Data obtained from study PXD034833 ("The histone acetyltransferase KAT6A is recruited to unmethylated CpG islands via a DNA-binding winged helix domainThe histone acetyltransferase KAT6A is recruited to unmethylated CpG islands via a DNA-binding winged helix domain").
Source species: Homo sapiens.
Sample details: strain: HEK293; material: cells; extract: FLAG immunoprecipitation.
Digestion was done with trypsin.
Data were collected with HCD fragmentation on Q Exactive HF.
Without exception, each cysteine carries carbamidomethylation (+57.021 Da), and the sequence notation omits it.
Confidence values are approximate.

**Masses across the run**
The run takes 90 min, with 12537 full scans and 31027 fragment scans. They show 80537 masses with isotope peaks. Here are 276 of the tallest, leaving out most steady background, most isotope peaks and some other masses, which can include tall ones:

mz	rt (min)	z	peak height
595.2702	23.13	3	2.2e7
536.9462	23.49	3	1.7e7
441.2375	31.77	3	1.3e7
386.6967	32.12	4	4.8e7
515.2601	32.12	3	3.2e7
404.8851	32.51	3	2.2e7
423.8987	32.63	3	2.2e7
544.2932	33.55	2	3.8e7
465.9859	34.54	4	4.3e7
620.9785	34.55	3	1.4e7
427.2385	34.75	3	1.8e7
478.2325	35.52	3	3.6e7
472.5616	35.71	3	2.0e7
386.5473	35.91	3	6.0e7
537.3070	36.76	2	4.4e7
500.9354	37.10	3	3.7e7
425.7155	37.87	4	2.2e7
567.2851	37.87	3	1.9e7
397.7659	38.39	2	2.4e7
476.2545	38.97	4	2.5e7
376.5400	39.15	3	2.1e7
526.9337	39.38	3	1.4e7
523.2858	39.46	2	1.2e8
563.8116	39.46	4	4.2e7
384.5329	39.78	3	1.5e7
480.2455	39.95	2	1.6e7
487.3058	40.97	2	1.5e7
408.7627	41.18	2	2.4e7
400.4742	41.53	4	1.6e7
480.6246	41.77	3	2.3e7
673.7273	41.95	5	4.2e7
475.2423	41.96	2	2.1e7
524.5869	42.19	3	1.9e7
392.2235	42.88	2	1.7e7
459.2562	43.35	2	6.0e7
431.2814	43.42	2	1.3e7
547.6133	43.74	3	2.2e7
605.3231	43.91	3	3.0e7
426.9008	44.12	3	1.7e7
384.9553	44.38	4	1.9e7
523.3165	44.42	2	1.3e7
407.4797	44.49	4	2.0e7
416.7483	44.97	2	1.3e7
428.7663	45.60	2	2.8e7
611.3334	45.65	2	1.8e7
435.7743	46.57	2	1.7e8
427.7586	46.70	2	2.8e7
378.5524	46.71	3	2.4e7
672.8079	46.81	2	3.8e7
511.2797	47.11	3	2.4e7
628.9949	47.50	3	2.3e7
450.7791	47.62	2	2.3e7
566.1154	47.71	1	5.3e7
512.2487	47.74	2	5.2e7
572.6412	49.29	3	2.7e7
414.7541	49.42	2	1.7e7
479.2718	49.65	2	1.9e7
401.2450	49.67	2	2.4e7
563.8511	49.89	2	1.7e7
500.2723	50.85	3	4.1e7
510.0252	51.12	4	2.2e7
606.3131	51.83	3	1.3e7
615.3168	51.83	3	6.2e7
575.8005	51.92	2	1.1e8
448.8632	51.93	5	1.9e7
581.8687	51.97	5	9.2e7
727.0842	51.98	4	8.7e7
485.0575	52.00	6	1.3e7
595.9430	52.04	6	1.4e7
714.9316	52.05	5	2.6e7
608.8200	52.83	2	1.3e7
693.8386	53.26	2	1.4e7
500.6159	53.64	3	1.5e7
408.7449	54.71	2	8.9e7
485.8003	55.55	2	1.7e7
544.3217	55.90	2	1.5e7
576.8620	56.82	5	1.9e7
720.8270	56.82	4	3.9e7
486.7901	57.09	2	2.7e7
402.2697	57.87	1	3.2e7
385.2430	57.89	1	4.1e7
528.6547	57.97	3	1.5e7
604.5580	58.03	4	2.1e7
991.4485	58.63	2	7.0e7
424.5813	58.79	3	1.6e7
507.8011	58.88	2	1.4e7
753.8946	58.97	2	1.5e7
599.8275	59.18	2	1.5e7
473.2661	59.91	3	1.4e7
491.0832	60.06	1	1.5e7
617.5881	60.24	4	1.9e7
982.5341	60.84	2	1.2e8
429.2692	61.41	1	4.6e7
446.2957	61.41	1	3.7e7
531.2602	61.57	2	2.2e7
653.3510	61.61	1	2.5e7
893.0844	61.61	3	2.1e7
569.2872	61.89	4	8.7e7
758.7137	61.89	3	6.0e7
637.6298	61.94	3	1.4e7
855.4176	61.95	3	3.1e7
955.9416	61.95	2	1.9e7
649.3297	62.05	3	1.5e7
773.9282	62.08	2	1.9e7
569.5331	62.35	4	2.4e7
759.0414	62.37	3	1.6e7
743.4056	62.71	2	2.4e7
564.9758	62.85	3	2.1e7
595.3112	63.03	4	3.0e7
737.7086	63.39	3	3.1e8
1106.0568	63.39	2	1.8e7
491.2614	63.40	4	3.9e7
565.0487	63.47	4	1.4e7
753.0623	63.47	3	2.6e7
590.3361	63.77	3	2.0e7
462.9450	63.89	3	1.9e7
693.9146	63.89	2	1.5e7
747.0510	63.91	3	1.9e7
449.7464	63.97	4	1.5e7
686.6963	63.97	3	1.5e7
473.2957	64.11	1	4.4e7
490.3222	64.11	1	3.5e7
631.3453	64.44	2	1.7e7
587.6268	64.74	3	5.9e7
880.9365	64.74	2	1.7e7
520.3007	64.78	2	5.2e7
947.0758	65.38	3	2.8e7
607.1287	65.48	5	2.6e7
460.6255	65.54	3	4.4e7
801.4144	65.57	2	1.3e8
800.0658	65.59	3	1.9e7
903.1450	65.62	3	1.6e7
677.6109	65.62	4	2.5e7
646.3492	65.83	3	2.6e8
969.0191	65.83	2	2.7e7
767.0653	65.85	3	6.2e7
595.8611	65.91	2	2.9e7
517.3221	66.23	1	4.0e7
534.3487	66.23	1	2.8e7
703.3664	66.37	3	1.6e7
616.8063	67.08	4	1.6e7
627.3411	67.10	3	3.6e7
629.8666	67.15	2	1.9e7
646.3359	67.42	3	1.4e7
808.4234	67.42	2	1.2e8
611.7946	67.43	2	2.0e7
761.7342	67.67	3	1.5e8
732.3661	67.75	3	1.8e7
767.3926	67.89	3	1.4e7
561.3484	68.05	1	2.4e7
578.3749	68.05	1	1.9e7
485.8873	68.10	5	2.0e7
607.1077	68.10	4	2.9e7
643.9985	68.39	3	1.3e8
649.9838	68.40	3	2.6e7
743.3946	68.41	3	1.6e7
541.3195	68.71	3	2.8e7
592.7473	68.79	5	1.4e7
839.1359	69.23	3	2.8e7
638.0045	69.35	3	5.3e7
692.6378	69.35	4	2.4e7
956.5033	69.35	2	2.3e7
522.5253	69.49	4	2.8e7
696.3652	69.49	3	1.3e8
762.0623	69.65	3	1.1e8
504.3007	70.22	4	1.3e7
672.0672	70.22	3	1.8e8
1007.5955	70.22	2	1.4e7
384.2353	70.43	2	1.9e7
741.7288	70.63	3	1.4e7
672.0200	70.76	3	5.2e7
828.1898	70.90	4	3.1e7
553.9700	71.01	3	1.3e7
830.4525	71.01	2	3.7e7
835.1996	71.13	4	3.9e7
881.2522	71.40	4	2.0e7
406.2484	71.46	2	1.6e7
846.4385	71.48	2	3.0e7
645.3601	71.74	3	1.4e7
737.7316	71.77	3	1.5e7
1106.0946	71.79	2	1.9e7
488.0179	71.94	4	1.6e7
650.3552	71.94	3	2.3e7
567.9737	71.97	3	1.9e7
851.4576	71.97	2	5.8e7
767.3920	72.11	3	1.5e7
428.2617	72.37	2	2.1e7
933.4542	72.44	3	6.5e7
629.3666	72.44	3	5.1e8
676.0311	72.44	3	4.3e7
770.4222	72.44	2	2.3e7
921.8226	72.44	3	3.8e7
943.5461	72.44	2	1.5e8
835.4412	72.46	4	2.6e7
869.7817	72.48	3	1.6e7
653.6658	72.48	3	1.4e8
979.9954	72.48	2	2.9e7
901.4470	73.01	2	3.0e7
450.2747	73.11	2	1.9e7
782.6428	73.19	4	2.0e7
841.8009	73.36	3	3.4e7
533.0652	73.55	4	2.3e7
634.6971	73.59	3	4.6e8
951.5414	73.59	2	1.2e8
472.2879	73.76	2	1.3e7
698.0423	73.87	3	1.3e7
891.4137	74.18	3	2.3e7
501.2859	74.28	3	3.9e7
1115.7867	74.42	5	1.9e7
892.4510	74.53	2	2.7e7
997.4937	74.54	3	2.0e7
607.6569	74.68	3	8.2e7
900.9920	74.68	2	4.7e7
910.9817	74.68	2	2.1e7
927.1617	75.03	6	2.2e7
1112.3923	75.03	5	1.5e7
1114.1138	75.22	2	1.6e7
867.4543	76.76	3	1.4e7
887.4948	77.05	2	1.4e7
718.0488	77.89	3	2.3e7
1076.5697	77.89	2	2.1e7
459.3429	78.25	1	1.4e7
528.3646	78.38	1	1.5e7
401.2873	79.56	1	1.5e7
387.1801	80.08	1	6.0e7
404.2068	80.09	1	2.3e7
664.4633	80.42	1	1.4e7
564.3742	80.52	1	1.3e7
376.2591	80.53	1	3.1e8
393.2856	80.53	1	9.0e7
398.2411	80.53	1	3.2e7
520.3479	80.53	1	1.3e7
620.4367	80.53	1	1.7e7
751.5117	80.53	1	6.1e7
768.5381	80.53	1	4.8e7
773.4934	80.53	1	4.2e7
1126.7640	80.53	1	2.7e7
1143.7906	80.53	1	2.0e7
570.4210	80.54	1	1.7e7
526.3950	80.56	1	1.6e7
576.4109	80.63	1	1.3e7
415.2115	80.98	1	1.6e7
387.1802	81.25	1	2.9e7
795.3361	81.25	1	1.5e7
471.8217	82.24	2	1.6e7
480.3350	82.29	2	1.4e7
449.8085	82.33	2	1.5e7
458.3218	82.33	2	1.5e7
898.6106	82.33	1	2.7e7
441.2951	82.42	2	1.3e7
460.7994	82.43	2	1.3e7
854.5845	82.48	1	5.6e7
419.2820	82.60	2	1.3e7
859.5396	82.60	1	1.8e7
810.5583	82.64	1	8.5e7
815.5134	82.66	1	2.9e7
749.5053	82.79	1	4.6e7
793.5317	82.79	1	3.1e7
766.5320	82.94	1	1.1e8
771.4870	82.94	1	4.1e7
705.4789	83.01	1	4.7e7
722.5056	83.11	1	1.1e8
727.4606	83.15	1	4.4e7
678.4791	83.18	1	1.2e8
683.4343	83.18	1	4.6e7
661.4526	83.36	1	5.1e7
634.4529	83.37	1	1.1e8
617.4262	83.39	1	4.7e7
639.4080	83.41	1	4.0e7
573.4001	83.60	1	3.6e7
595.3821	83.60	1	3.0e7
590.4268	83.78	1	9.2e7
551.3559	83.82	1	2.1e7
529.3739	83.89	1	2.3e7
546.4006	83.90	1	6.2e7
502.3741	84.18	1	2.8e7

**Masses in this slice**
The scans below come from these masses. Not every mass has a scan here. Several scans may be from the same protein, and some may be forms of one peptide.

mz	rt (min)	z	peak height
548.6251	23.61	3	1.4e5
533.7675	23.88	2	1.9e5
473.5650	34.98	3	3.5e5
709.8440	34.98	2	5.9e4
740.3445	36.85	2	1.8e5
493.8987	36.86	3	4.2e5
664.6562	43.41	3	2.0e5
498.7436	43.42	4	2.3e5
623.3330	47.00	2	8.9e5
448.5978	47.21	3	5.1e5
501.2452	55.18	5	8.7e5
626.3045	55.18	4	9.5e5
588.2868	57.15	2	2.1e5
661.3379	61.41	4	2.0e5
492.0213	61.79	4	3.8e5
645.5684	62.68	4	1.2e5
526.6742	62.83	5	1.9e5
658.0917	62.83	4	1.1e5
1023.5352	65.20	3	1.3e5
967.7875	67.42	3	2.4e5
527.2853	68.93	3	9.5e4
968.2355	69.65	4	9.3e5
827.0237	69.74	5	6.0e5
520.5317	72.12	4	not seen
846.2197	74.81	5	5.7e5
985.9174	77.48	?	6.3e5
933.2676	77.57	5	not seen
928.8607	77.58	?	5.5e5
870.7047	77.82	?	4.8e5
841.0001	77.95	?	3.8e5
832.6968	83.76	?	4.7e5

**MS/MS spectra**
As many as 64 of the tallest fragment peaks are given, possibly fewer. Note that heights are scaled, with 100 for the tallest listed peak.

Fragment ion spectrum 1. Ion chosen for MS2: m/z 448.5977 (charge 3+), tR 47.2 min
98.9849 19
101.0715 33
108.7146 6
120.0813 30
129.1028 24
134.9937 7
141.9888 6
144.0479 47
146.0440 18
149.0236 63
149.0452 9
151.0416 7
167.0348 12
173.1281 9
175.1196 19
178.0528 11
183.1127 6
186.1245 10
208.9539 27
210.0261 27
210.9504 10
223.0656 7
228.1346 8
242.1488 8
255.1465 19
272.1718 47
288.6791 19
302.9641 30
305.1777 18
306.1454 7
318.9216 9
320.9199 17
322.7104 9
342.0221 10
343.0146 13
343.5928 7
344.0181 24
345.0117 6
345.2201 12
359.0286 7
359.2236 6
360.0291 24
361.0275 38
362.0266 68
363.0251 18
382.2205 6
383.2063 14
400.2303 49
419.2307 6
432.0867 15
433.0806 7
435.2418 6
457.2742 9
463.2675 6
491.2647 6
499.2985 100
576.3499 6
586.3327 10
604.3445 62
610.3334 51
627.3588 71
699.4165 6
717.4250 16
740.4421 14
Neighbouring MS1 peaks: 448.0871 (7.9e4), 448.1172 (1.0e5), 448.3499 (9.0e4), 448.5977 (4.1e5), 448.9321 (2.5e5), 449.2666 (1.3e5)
Peaks accounted for: y1+ +R at 175.1196; y2+ +P at 272.1718; y3+ +Q at 400.2303; y4+ +V at 499.2985; y5+ +Q at 627.3588; y6+ +L at 740.4421; b5+ at 457.2742; b6+ +F at 604.3445; b7+ +L at 717.4250; b7++ at 359.2236; y2-NH3+ at 255.1465; y3-H2O+ at 382.2205; y3-NH3+ at 383.2063; y5-NH3+ at 610.3334; b6-H2O+ at 586.3327; b7-H2O+ at 699.4165; a6+ at 576.3499; internal GK at 186.1245; internal QV at 228.1346; internal LQ at 242.1488; internal SAF at 306.1454; internal SAFL at 419.2307; imm Q at 101.0715; imm F at 120.0813
Assignment: LGKSAFLQVQPR
Probability correct: 99%
Also possible: n/a

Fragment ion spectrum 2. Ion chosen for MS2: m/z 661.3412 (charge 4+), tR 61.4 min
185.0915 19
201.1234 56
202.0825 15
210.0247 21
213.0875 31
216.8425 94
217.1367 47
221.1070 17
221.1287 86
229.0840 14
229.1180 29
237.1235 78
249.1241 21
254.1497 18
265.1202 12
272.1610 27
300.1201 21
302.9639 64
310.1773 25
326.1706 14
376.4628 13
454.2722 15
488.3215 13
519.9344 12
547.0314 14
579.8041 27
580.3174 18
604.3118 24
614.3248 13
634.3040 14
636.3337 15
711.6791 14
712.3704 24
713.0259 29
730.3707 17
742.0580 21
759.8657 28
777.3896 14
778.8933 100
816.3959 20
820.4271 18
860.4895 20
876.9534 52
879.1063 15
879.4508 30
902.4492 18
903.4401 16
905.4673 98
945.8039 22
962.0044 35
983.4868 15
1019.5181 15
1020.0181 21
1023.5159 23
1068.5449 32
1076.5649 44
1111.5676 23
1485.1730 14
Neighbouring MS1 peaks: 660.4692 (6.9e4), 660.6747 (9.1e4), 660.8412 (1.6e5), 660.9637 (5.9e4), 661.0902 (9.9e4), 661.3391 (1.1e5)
Peaks accounted for: y9+ at 1023.5159; y13++ at 730.3707; y14++ +P at 778.8933; y16++ +PV at 876.9534; y17++ +G at 905.4673; y18++ +L at 962.0044; y19++ +D at 1019.5181; y20+++ +P at 712.3704; y21++ +S at 1111.5676; b3+ +AVT at 272.1610; b18++ at 902.4492; y7-NH3+ at 820.4271; b3-H2O+ at 254.1497; internal SPD at 300.1201; internal PDL at 326.1706; y19++ isotope at 1020.0181
Assignment: AVTFSPDLGPVPHEGLGEYNRAVSK isolated at M+2
Probability correct: 90%
Also possible: n/a

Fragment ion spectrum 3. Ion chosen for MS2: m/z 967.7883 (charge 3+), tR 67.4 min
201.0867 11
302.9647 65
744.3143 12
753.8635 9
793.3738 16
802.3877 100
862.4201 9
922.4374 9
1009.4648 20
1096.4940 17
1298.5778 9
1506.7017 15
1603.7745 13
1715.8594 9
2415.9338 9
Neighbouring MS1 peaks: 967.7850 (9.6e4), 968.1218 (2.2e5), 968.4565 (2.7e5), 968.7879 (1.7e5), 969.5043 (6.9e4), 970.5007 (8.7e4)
Peaks accounted for: y7+ at 793.3738; y8+ +E at 922.4374; y9+ +S at 1009.4648; y10+ +S at 1096.4940; y14+ at 1506.7017; y14++ at 753.8635; y15+ +P at 1603.7745; y15++ at 802.3877; b2+ +AE at 201.0867; b9+ at 744.3143; b15+ at 1298.5778
Assignment: AEAEAGAGSPTSTPAPPEALSSEMSELSAR
Probability correct: 90%
Also possible: n/a

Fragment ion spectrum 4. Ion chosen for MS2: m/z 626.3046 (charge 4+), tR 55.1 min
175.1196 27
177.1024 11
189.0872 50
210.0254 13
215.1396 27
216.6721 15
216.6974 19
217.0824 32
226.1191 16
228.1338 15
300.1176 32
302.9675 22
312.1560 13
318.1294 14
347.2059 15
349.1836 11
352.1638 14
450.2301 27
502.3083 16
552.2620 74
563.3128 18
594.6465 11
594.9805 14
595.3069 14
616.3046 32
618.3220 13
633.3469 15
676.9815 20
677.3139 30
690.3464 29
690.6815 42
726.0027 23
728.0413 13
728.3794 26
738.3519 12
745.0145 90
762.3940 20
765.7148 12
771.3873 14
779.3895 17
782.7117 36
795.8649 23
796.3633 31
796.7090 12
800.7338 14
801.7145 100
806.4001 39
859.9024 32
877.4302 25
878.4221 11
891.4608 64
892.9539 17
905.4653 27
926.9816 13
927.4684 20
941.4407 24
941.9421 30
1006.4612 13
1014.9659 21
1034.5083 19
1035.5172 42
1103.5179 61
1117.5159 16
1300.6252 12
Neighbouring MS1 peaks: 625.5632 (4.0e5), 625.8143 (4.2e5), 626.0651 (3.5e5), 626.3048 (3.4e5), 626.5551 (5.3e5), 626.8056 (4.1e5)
Peaks accounted for: y1+ +R at 175.1196; y4+ +AQK at 502.3083; y5+ +M at 633.3469; y6+ +E at 762.3940; y7+ +D at 877.4302; y8+ +E at 1006.4612; y9+ +P at 1103.5179; y9++ at 552.2620; y10++ +K at 616.3046; y12++ +ED at 738.3519; y13++ +D at 795.8649; y14++ +K at 859.9024; y15++ +Y at 941.4407; y16++ +F at 1014.9659; y16+++ at 676.9815; y17+++ +F at 726.0027; y18+++ +G at 745.0145; y19+++ +L at 782.7117; y20+++ +G at 801.7145; internal GLG at 228.1338; internal GFF at 352.1638; y16+++ isotope at 677.3139; y13++ isotope at 796.3633; y15++ isotope at 941.9421
Assignment: VGLGFFYKDEDKPEDEMAQKR
Probability correct: 99%
Also possible: n/a
Looks chimeric with: TSELSEAPQKSLGHEVNELTSSR, 4+, precursor 625.56. Ions: b2+ at 189.0872; b3+ at 318.1294; y3+ at 349.1836; y4+ at 450.2301; y5+ at 563.3128; y7+ at 806.4001; y8+ at 905.4653; y9+ at 1034.5083

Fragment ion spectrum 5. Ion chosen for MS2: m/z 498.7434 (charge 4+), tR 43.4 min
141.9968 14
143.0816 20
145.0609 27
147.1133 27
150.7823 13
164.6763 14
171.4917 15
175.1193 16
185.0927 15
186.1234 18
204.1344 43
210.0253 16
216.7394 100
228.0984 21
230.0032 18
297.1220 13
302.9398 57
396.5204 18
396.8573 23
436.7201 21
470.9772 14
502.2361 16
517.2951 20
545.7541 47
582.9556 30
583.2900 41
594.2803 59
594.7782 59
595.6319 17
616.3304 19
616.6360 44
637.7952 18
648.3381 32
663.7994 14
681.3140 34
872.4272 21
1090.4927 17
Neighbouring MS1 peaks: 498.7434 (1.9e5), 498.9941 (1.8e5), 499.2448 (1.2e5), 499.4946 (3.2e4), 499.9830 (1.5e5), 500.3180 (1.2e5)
Peaks accounted for: y1+ +K at 147.1133; y2+ +G at 204.1344; y5+ +EAL at 517.2951; y6+ +M at 648.3381; y8+ +SH at 872.4272; y8++ at 436.7201; y9++ +M at 502.2361; y10+ +S at 1090.4927; y10++ at 545.7541; y11++ +P at 594.2803; y11+++ at 396.5204; y12++ +S at 637.7952; y13++ +S at 681.3140; y17+++ at 582.9556; y18+++ +T at 616.6360; b2+ +GS at 145.0609; y2-H2O+ at 186.1234; b3-H2O+ at 228.0984; b14-H2O++ at 663.7994; internal SP at 185.0927; y11+++ isotope at 396.8573; y17+++ isotope at 583.2900; y11++ isotope at 594.7782
Assignment: GSTGSLKSSPSMSHMEALGK
Probability correct: 99%
Also possible: n/a

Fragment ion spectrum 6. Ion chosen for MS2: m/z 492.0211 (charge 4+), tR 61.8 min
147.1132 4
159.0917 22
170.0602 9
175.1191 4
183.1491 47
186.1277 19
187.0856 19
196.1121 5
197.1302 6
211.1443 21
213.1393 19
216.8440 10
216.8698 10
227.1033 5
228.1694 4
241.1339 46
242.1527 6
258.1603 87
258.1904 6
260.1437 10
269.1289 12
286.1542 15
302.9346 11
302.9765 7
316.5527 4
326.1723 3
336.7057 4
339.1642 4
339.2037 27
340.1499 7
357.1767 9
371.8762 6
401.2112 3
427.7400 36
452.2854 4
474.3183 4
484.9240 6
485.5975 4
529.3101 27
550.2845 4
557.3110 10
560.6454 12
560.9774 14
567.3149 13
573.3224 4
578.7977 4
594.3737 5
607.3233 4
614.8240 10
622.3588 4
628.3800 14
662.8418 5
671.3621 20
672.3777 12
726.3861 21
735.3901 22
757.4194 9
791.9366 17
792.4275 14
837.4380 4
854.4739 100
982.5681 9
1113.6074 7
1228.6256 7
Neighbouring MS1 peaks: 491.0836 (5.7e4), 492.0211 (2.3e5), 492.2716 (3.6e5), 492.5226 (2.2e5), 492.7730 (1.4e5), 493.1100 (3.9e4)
Peaks accounted for: y1+ +K at 147.1132; y4+ +PRE at 529.3101; y5+ +V at 628.3800; y6+ +E at 757.4194; y7+ +P at 854.4739; y7++ at 427.7400; y8+ +K at 982.5681; y9+ +M at 1113.6074; y9++ at 557.3110; y9+++ at 371.8762; y10+ +D at 1228.6256; y10++ at 614.8240; y11++ +I at 671.3621; y12++ +Q at 735.3901; y13++ +L at 791.9366; y14+++ +P at 560.6454; b2+ +WV at 286.1542; y7-NH3+ at 837.4380; y11-NH3++ at 662.8418; y12-H2O++ at 726.3861; b5-NH3+ at 607.3233; a2+ at 258.1603; internal PL-CO at 183.1491; internal VP at 197.1302; internal PL at 211.1443; internal PE at 227.1033; internal MK at 260.1437; internal PEV at 326.1723; internal PLQ at 339.2037; internal QID at 357.1767; internal PLQI at 452.2854; internal PLQID at 567.3149; imm W at 159.0917; y14+++ isotope at 560.9774
Assignment: WVPLQIDMKPEVPREK
Probability correct: 99%
Also possible: n/a

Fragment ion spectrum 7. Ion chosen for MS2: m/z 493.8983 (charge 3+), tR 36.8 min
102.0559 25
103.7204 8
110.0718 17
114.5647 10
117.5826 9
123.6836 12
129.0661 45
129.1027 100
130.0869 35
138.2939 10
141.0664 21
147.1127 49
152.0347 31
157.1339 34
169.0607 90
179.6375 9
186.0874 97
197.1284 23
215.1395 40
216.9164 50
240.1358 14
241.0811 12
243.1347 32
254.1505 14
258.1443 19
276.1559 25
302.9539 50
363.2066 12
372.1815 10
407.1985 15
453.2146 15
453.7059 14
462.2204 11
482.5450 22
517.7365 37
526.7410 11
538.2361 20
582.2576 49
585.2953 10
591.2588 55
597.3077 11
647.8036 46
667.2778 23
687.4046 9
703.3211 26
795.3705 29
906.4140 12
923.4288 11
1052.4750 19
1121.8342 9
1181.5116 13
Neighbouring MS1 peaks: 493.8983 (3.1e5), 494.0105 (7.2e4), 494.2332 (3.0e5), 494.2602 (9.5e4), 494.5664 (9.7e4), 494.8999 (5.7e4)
Peaks accounted for: y1+ +K at 147.1127; y2+ +E at 276.1559; y3+ +M at 407.1985; y4+ +M at 538.2361; y5+ +E at 667.2778; y6+ +K at 795.3705; y7+ +Q at 923.4288; y7++ at 462.2204; y8+ +E at 1052.4750; y8++ at 526.7410; y9+ +E at 1181.5116; y9++ at 591.2588; y10++ +I at 647.8036; b2+ +GQ at 186.0874; y1-H2O+ at 129.1027; y1-NH3+ at 130.0869; y2-H2O+ at 258.1443; y7-NH3+ at 906.4140; y7-H2O++ at 453.2146; y7-NH3++ at 453.7059; y8-H2O++ at 517.7365; y9-H2O++ at 582.2576; y11-NH3++ at 703.3211; b2-NH3+ at 169.0607; internal IE-CO at 215.1395; internal IE at 243.1347; imm E at 102.0559
Assignment: GQIEEQKEMMEK
Probability correct: 99%
Also possible: n/a

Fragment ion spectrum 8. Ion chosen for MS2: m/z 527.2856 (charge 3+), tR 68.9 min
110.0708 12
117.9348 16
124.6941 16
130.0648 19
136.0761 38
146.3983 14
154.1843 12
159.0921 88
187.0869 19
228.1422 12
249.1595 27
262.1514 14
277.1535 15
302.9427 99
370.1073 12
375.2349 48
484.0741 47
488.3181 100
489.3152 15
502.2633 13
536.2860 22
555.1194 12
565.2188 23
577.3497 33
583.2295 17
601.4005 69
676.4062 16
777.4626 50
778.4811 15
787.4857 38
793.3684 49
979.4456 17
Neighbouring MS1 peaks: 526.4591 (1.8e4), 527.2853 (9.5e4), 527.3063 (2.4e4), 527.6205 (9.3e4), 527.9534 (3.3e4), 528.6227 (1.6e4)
Peaks accounted for: y2+ +SR at 262.1514; y3+ +L at 375.2349; y4+ +L at 488.3181; y5+ +L at 601.4005; y6+ +W at 787.4857; b5+ at 583.2295; b7+ +PL at 793.3684; b8+ +W at 979.4456; b5-H2O+ at 565.2188; imm H at 110.0708; imm W at 159.0921
Assignment: CPHSTPLWLLLSR
Probability correct: 99%
Also possible: n/a

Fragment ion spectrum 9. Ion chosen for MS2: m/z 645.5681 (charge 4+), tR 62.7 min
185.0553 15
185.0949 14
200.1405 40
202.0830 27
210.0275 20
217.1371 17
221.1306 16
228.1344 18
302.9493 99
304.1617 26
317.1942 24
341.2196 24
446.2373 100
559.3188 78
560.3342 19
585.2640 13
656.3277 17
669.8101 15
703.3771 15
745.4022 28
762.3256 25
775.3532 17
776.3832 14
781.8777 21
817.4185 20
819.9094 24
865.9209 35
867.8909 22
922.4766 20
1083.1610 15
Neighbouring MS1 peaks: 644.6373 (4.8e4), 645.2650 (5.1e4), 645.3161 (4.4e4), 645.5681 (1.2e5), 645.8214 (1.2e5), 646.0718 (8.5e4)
Peaks accounted for: y3+ +AAR at 317.1942; y4+ +E at 446.2373; y5+ +L at 559.3188; y6+ +W at 745.4022; b2+ +NL at 228.1344; b3+ +I at 341.2196; a2+ at 200.1405; internal PKSEDV at 656.3277
Assignment: NLIMKGTEMCPKSEDVWLEAAR isolated at M+1
Probability correct: 90%
Also possible: n/a

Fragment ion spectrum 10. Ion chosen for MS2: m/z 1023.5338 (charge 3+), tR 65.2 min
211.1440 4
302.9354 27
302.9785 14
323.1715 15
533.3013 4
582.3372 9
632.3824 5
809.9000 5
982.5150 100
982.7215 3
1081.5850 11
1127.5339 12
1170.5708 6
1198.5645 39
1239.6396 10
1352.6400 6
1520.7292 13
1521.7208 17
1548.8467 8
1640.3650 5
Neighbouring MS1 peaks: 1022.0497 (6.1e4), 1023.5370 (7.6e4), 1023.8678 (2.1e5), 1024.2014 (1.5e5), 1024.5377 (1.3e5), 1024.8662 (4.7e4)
Peaks accounted for: y6+ at 582.3372; y10+ at 982.5150; y11+ +V at 1081.5850; y13+ +SA at 1239.6396; y16+ +PLV at 1548.8467; b10+ at 1127.5339; b11+ +A at 1198.5645; b13+ +PG at 1352.6400; b15+ +PA at 1520.7292; a11+ at 1170.5708; internal PL at 211.1440; internal APGP at 323.1715; b15+ isotope at 1521.7208
Assignment: EEAARLAQEEAPGPAPLVSAVPMATPAPAAR
Probability correct: 90%
Also possible: n/a

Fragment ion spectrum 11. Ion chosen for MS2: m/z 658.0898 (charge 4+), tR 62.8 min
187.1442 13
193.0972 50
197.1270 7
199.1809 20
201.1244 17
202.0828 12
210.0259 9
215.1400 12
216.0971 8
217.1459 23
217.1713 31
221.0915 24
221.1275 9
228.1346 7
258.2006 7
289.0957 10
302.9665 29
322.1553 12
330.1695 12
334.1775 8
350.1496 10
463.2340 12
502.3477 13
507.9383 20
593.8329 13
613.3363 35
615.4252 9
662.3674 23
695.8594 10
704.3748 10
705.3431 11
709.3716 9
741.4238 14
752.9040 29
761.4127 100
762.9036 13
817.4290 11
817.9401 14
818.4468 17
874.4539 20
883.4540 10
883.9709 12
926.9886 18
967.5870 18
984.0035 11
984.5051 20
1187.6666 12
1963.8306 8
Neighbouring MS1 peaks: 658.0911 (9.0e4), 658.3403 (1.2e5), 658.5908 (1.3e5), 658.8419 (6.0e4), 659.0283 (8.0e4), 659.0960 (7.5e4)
Peaks accounted for: y4+ at 502.3477; y5+ +I at 615.4252; y11++ at 593.8329; y12++ +H at 662.3674; y14++ +PT at 761.4127; y14+++ at 507.9383; y15++ +I at 817.9401; y17++ +SM at 926.9886; y18++ +N at 984.0035; b2+ +GY at 221.0915; b3+ +L at 334.1775; y13-NH3++ at 704.3748; y14-NH3++ at 752.9040; y16-H2O++ at 874.4539; a2+ at 193.0972; internal LT-CO at 187.1442; internal LT-H2O at 197.1270; internal NS at 202.0828; internal LT at 215.1400; internal LN at 228.1346; y15++ isotope at 818.4468; y18++ isotope at 984.5051
Assignment: GYLTDLNSMIPTHGGDINDIKKAR
Probability correct: 90%
Also possible: n/a

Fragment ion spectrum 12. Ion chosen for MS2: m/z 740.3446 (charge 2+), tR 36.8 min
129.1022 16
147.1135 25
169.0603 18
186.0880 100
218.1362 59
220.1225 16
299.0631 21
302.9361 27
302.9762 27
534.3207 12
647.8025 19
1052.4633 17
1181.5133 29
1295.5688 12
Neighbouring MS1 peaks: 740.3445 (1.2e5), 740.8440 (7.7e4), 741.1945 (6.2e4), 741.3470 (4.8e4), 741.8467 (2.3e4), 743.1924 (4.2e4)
The same neutral mass as scan 7, at another charge and at about the same time. Recurring here: scan 7's b2+, y1+, y8+, y9+ and y10++.
Peaks accounted for: y1+ +K at 147.1135; y8+ at 1052.4633; y9+ +E at 1181.5133; y10++ +I at 647.8025; b2+ +GQ at 186.0880; y1-H2O+ at 129.1022; b2-NH3+ at 169.0603
Assignment: GQIEEQKEMMEK
Probability correct: 90%
Also possible: n/a

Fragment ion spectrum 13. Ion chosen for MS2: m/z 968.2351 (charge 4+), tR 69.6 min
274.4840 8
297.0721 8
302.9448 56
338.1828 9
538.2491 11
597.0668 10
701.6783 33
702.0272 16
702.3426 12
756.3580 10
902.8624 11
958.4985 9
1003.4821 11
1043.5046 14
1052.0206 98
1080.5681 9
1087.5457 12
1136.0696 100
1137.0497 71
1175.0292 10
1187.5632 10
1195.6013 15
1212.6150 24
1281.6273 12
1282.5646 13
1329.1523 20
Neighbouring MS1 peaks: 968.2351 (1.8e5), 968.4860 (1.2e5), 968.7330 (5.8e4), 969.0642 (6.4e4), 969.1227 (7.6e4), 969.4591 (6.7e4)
Peaks accounted for: y18++ at 1003.4821; y19++ +P at 1052.0206; y19+++ at 701.6783; y20++ +A at 1087.5457; y21++ +P at 1136.0696; y25++ at 1329.1523; b13+ at 1212.6150; y12-H2O++ at 702.3426; y19-NH3++ at 1043.5046; b13-NH3+ at 1195.6013
Assignment: QLVKAEAEAGAGSPTSTPAPPEALSSEMSELSARLEEK isolated at M+1
Probability correct: 60%
Also possible: something unlisted - 40%

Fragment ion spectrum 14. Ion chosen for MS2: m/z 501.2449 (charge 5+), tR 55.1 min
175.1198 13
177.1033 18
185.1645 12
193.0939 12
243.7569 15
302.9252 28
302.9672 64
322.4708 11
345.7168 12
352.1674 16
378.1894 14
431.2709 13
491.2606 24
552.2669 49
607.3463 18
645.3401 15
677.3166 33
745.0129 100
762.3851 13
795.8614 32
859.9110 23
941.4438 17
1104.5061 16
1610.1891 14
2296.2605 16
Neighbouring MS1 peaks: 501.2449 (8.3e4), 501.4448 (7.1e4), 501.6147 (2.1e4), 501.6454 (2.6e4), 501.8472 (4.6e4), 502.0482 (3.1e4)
Same neutral mass as scan 4, at another charge and at about the same time. Recurring here: scan 4's y1+, y6+, y9++, y13++, y14++, y15++ and y18+++.
Peaks accounted for: y1+ +R at 175.1198; y3+ +QK at 431.2709; y6+ +EMA at 762.3851; y9++ +PED at 552.2669; y13++ at 795.8614; y14++ +K at 859.9110; y15++ +Y at 941.4438; y18+++ +GFF at 745.0129; internal GFF at 352.1674
Assignment: VGLGFFYKDEDKPEDEMAQKR
Probability correct: 90%
Also possible: n/a

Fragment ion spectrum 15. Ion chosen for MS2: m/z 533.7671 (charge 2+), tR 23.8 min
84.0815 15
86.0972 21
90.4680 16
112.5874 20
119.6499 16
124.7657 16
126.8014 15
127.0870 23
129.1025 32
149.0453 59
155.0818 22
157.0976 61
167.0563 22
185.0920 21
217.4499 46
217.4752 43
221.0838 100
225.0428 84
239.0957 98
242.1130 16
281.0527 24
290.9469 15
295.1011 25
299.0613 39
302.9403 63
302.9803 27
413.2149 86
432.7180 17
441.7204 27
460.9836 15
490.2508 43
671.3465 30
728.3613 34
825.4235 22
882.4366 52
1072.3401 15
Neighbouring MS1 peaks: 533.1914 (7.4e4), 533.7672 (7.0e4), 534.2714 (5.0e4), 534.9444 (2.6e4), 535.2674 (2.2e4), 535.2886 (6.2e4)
Peaks accounted for: y6+ at 671.3465; y7+ +G at 728.3613; y8+ +P at 825.4235; y8++ at 413.2149; y9+ +G at 882.4366; y9++ at 441.7204; y10++ +P at 490.2508; b2+ +SP at 185.0920; b3+ +G at 242.1130; y9-H2O++ at 432.7180; a2+ at 157.0976
Assignment: SPGPGPSQSPR
Probability correct: 99%
Also possible: n/a

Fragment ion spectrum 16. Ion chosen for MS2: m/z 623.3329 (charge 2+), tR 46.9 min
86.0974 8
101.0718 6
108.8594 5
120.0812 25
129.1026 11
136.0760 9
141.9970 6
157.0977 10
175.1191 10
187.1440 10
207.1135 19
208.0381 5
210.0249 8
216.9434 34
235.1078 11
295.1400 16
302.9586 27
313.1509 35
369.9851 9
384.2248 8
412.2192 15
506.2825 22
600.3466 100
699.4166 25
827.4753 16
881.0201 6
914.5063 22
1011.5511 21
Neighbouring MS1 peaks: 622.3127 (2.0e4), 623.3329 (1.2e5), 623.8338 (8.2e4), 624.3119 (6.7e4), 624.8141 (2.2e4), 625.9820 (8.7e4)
Peaks accounted for: y1+ +R at 175.1191; y5+ at 600.3466; y6+ +V at 699.4166; y7+ +Q at 827.4753; y8+ +S at 914.5063; y9+ +P at 1011.5511; y9++ at 506.2825; b2+ +FS at 235.1078; a2+ at 207.1135; internal PSQ-H2O at 295.1400; internal PSQ at 313.1509; internal PSQV at 412.2192; imm Q at 101.0718; imm F at 120.0812
Assignment: FSPSQVPVQTR
Probability correct: 99%
Also possible: n/a

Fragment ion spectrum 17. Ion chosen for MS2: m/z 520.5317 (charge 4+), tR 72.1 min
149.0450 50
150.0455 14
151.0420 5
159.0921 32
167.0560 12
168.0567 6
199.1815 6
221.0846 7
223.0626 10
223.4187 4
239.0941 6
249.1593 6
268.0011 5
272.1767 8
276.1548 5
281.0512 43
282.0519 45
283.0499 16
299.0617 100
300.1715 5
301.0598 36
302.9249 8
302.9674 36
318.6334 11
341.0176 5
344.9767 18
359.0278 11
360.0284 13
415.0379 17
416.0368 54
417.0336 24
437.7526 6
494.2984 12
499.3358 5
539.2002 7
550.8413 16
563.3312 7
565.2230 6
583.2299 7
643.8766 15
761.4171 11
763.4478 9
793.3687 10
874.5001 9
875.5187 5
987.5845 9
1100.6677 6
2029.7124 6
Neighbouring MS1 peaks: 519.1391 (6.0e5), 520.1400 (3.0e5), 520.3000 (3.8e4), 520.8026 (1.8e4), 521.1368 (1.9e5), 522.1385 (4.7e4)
Against scan 8, this peptide measures about 499.26 Da heavier. Recurring here: scan 8's b5+ and b7+. Moved by the same mass: scan 8's y2+ to 761.4171 (y6+ here), y3+ to 874.5001 (y7+ here), y4+ to 987.5845 (y8+ here), y5+ to 1100.6677 (y9+ here).
Peaks accounted for: y2+ +EK at 276.1548; y6+ at 761.4171; y7+ +L at 874.5001; y7++ at 437.7526; y8+ +L at 987.5845; y8++ at 494.2984; y9+ +L at 1100.6677; y9++ at 550.8413; y10++ +W at 643.8766; b5+ at 583.2299; b7+ +PL at 793.3687; b5-H2O+ at 565.2230; imm W at 159.0921
Assignment: CPHSTPLWLLLSRLEEK
Probability correct: 90%
Also possible: n/a

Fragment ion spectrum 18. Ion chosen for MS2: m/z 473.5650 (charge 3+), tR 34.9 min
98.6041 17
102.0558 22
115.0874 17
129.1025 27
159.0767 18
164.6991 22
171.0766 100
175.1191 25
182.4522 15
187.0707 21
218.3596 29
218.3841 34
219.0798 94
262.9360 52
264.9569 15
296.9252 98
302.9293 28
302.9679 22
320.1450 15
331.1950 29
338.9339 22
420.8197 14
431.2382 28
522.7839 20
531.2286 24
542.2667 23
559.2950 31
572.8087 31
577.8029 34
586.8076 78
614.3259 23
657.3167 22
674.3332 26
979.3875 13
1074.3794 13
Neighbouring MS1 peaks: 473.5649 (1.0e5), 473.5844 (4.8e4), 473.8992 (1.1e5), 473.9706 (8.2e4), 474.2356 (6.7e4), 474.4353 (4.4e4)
Peaks accounted for: y1+ +R at 175.1191; y3+ +QQ at 431.2382; y4+ +Q at 559.2950; y5+ +D at 674.3332; y8++ +RLT at 522.7839; y9++ +Q at 586.8076; b4+ at 531.2286; y4-NH3+ at 542.2667; y9-H2O++ at 577.8029; a2+ at 219.0798
Assignment: DMQRLTDQQQR
Probability correct: 99%
Also possible: n/a

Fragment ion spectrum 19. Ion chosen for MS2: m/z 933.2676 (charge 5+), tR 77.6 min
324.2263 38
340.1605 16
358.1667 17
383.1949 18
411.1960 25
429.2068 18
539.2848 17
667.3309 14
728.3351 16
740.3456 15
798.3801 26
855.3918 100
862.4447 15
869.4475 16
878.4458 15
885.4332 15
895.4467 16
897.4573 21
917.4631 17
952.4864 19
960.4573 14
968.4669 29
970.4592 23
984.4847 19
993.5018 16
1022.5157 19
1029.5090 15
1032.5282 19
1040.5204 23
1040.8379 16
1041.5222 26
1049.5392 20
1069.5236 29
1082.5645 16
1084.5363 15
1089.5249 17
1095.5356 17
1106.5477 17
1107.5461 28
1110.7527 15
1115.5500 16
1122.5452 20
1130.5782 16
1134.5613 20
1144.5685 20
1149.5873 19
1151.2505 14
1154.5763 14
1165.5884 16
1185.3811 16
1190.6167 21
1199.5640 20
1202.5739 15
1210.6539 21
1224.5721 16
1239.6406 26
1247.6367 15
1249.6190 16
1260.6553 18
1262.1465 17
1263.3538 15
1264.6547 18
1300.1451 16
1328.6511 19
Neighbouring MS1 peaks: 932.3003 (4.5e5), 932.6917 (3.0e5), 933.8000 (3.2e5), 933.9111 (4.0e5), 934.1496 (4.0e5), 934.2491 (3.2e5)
Peaks accounted for: no assignments
Assignment: unknown

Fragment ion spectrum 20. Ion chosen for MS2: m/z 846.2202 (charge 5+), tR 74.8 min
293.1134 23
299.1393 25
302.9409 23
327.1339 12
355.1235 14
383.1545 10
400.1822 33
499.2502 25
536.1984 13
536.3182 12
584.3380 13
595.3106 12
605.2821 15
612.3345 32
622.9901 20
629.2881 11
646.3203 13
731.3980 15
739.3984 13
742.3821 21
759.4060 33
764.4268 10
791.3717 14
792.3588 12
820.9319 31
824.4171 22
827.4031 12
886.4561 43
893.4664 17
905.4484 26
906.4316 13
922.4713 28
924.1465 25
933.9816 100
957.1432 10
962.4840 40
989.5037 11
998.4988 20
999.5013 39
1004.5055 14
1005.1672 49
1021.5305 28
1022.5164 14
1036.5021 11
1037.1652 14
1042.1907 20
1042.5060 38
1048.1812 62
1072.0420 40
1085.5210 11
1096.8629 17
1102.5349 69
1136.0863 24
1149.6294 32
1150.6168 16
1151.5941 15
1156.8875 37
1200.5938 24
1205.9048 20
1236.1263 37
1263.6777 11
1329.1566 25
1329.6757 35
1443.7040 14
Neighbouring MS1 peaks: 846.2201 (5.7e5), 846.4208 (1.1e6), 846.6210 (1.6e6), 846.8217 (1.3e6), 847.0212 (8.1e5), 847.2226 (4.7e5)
Peaks accounted for: y4+ at 536.3182; y6+ +VE at 764.4268; y7+ +E at 893.4664; y8+ +Q at 1021.5305; y9+ +K at 1149.6294; y12++ +SQI at 739.3984; y13++ +Y at 820.9319; y15++ +PE at 933.9816; y15+++ at 622.9901; y16++ +E at 998.4988; y17++ +F at 1072.0420; y18++ +K at 1136.0863; y19++ +E at 1200.5938; y20++ +A at 1236.1263; y20+++ at 824.4171; y21++ +W at 1329.1566; y21+++ at 886.4561; y22+++ +L at 924.1465; y23+++ +D at 962.4840; y24+++ +Q at 1005.1672; y25+++ +E at 1048.1812; y26+++ +Y at 1102.5349; y27+++ +Y at 1156.8875; y28+++ +F at 1205.9048; b5+ at 499.2502; b6+ +L at 612.3345; b7+ +F at 759.4060; b8+ +Y at 922.4713; b9+ +Y at 1085.5210; y8-NH3+ at 1004.5055; y16-H2O++ at 989.5037; b6-NH3+ at 595.3106; b7-NH3+ at 742.3821; b8-NH3+ at 905.4484; a6+ at 584.3380; internal YE at 293.1134; internal YY-CO at 299.1393; internal YY at 327.1339; internal INDG at 400.1822; internal YEQD at 536.1984
Assignment: VINDGLFYYEQDLWAEKFEPEYSQIKQEVENFKK
Probability correct: 99%
Also possible: n/a

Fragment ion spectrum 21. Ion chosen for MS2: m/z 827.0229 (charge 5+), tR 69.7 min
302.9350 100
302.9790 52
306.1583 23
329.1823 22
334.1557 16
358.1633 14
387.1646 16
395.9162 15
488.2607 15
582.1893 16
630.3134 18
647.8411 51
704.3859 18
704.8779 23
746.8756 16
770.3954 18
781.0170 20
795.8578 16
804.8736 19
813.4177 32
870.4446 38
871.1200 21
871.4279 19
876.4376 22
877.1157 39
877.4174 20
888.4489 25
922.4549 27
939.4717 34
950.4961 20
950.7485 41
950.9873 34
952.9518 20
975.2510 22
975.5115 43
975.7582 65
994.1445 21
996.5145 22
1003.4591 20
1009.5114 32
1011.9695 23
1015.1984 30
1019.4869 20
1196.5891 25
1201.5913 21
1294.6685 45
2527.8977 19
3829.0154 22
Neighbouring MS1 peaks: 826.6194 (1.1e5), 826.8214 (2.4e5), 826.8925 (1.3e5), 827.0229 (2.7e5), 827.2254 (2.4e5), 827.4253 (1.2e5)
Peaks accounted for: y12+ at 1294.6685; y12++ at 647.8411; y13++ +I at 704.3859; y15++ +SM at 813.4177; y16++ +N at 870.4446; y22++ at 1201.5913; y24+++ +PK at 876.4376; b3+ +LSQ at 329.1823; b6+ +VSD at 630.3134
Assignment: LSQVSDSVSGQTVVDPKGYLTDLNSMIPTHGGDINDIKK isolated at M+2
Probability correct: 60%
Also possible: something unlisted - 40%

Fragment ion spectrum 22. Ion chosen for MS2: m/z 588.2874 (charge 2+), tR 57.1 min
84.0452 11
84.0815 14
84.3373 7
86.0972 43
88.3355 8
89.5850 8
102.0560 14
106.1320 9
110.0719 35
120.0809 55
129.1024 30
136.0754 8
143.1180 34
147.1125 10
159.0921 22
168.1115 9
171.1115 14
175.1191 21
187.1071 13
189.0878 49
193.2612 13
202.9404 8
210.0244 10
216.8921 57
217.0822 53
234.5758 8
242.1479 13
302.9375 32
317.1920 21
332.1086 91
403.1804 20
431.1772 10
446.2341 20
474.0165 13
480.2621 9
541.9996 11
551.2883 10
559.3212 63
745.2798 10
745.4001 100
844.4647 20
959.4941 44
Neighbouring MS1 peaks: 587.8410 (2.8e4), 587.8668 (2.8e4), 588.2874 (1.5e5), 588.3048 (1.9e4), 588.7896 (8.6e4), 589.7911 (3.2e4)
Peaks accounted for: y1+ +R at 175.1191; y3+ +AA at 317.1920; y4+ +E at 446.2341; y5+ +L at 559.3212; y6+ +W at 745.4001; y7+ +V at 844.4647; y8+ +D at 959.4941; b2+ +SE at 217.0822; b3+ +D at 332.1086; b4+ +V at 431.1772; a2+ at 189.0878; a4+ at 403.1804; imm E-H2O at 84.0452; imm L/I at 86.0972; imm E at 102.0560; imm W at 159.0921
Assignment: SEDVWLEAAR
Probability correct: 99%
Also possible: n/a

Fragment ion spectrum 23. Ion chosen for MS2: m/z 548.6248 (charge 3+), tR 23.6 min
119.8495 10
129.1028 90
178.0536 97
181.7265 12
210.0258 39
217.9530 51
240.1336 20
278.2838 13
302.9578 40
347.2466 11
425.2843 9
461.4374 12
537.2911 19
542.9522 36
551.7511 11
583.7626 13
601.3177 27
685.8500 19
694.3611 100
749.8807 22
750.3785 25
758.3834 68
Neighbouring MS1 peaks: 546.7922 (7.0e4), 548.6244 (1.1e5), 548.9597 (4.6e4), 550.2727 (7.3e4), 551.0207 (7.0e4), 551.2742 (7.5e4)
Peaks accounted for: y8++ at 537.2911; y9++ +Q at 601.3177; y10++ +W at 694.3611; y11++ +Q at 758.3834; y10-NH3++ at 685.8500; y11-NH3++ at 749.8807; b2-NH3+ at 240.1336; parent-NH3+++ at 542.9522; y11-NH3++ isotope at 750.3785
Assignment: KQWQEVEKEQRR
Probability correct: 90%
Also possible: n/a

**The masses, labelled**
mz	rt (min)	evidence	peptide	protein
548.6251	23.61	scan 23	KQWQEVEKEQRR	CAMSAP3
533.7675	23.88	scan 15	SPGPGPSQSPR	CAMSAP3
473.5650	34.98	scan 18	DMQRLTDQQQR	CAMSAP3
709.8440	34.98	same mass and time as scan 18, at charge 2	DMQRLTDQQQR	CAMSAP3
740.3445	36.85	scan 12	GQIEEQKEMMEK	PRPF6
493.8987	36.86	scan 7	GQIEEQKEMMEK	PRPF6
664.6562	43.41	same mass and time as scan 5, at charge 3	GSTGSLKSSPSMSHMEALGK	CAMSAP3
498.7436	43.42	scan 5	GSTGSLKSSPSMSHMEALGK	CAMSAP3
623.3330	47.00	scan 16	FSPSQVPVQTR	CAMSAP3
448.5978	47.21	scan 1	LGKSAFLQVQPR	CAMSAP3
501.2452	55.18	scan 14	VGLGFFYKDEDKPEDEMAQKR	CAMSAP3
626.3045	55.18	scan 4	VGLGFFYKDEDKPEDEMAQKR	CAMSAP3
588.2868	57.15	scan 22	SEDVWLEAAR	PRPF6
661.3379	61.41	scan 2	AVTFSPDLGPVPHEGLGEYNRAVSK isolated at M+2	CAMSAP3
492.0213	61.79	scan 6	WVPLQIDMKPEVPREK	LARP1
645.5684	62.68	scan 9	NLIMKGTEMCPKSEDVWLEAAR isolated at M+1	PRPF6
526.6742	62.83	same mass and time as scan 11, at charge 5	GYLTDLNSMIPTHGGDINDIKKAR	PRPF6
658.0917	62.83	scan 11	GYLTDLNSMIPTHGGDINDIKKAR	PRPF6
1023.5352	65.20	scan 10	EEAARLAQEEAPGPAPLVSAVPMATPAPAAR	CAMSAP3
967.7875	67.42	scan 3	AEAEAGAGSPTSTPAPPEALSSEMSELSAR	CAMSAP3
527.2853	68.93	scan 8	CPHSTPLWLLLSR	PRPF6
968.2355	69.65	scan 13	QLVKAEAEAGAGSPTSTPAPPEALSSEMSELSARLEEK isolated at M+1 (uncertain)	CAMSAP3, if the peptide is right
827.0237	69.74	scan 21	LSQVSDSVSGQTVVDPKGYLTDLNSMIPTHGGDINDIKK isolated at M+2 (uncertain)	PRPF6, if the peptide is right
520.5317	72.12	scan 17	CPHSTPLWLLLSRLEEK	PRPF6
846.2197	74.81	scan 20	VINDGLFYYEQDLWAEKFEPEYSQIKQEVENFKK	LARP1
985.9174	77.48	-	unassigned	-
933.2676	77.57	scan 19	unassigned	-
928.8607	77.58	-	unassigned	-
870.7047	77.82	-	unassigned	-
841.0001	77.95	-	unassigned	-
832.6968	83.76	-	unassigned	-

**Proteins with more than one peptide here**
- Scans 1, 2, 3, 4, 5, 10, 14, 15, 16, 18 and 23: 10 peptides of Calmodulin-regulated spectrin-associated protein 3 (CAMSAP3, Q9P1Y5). These scans cover residues 372-391, 577-606, 632-643, 681-705, 716-726, 769-779, 813-823, 883-903 and 921-963 of its 1249 residues. Scan 13 may belong here too.
- Scans 6 and 20: 2 peptides of La-related protein 1 (LARP1, Q6PKG0). These scans cover residues 252-267 and 678-711 of its 1096 residues.
- Scans 7, 8, 9, 11, 12, 17 and 22: 6 peptides of Pre-mRNA-processing factor 6 (PRPF6, O94906). These scans cover residues 272-295, 330-351, 716-727 and 739-755 of its 941 residues. Scan 21 may belong here too.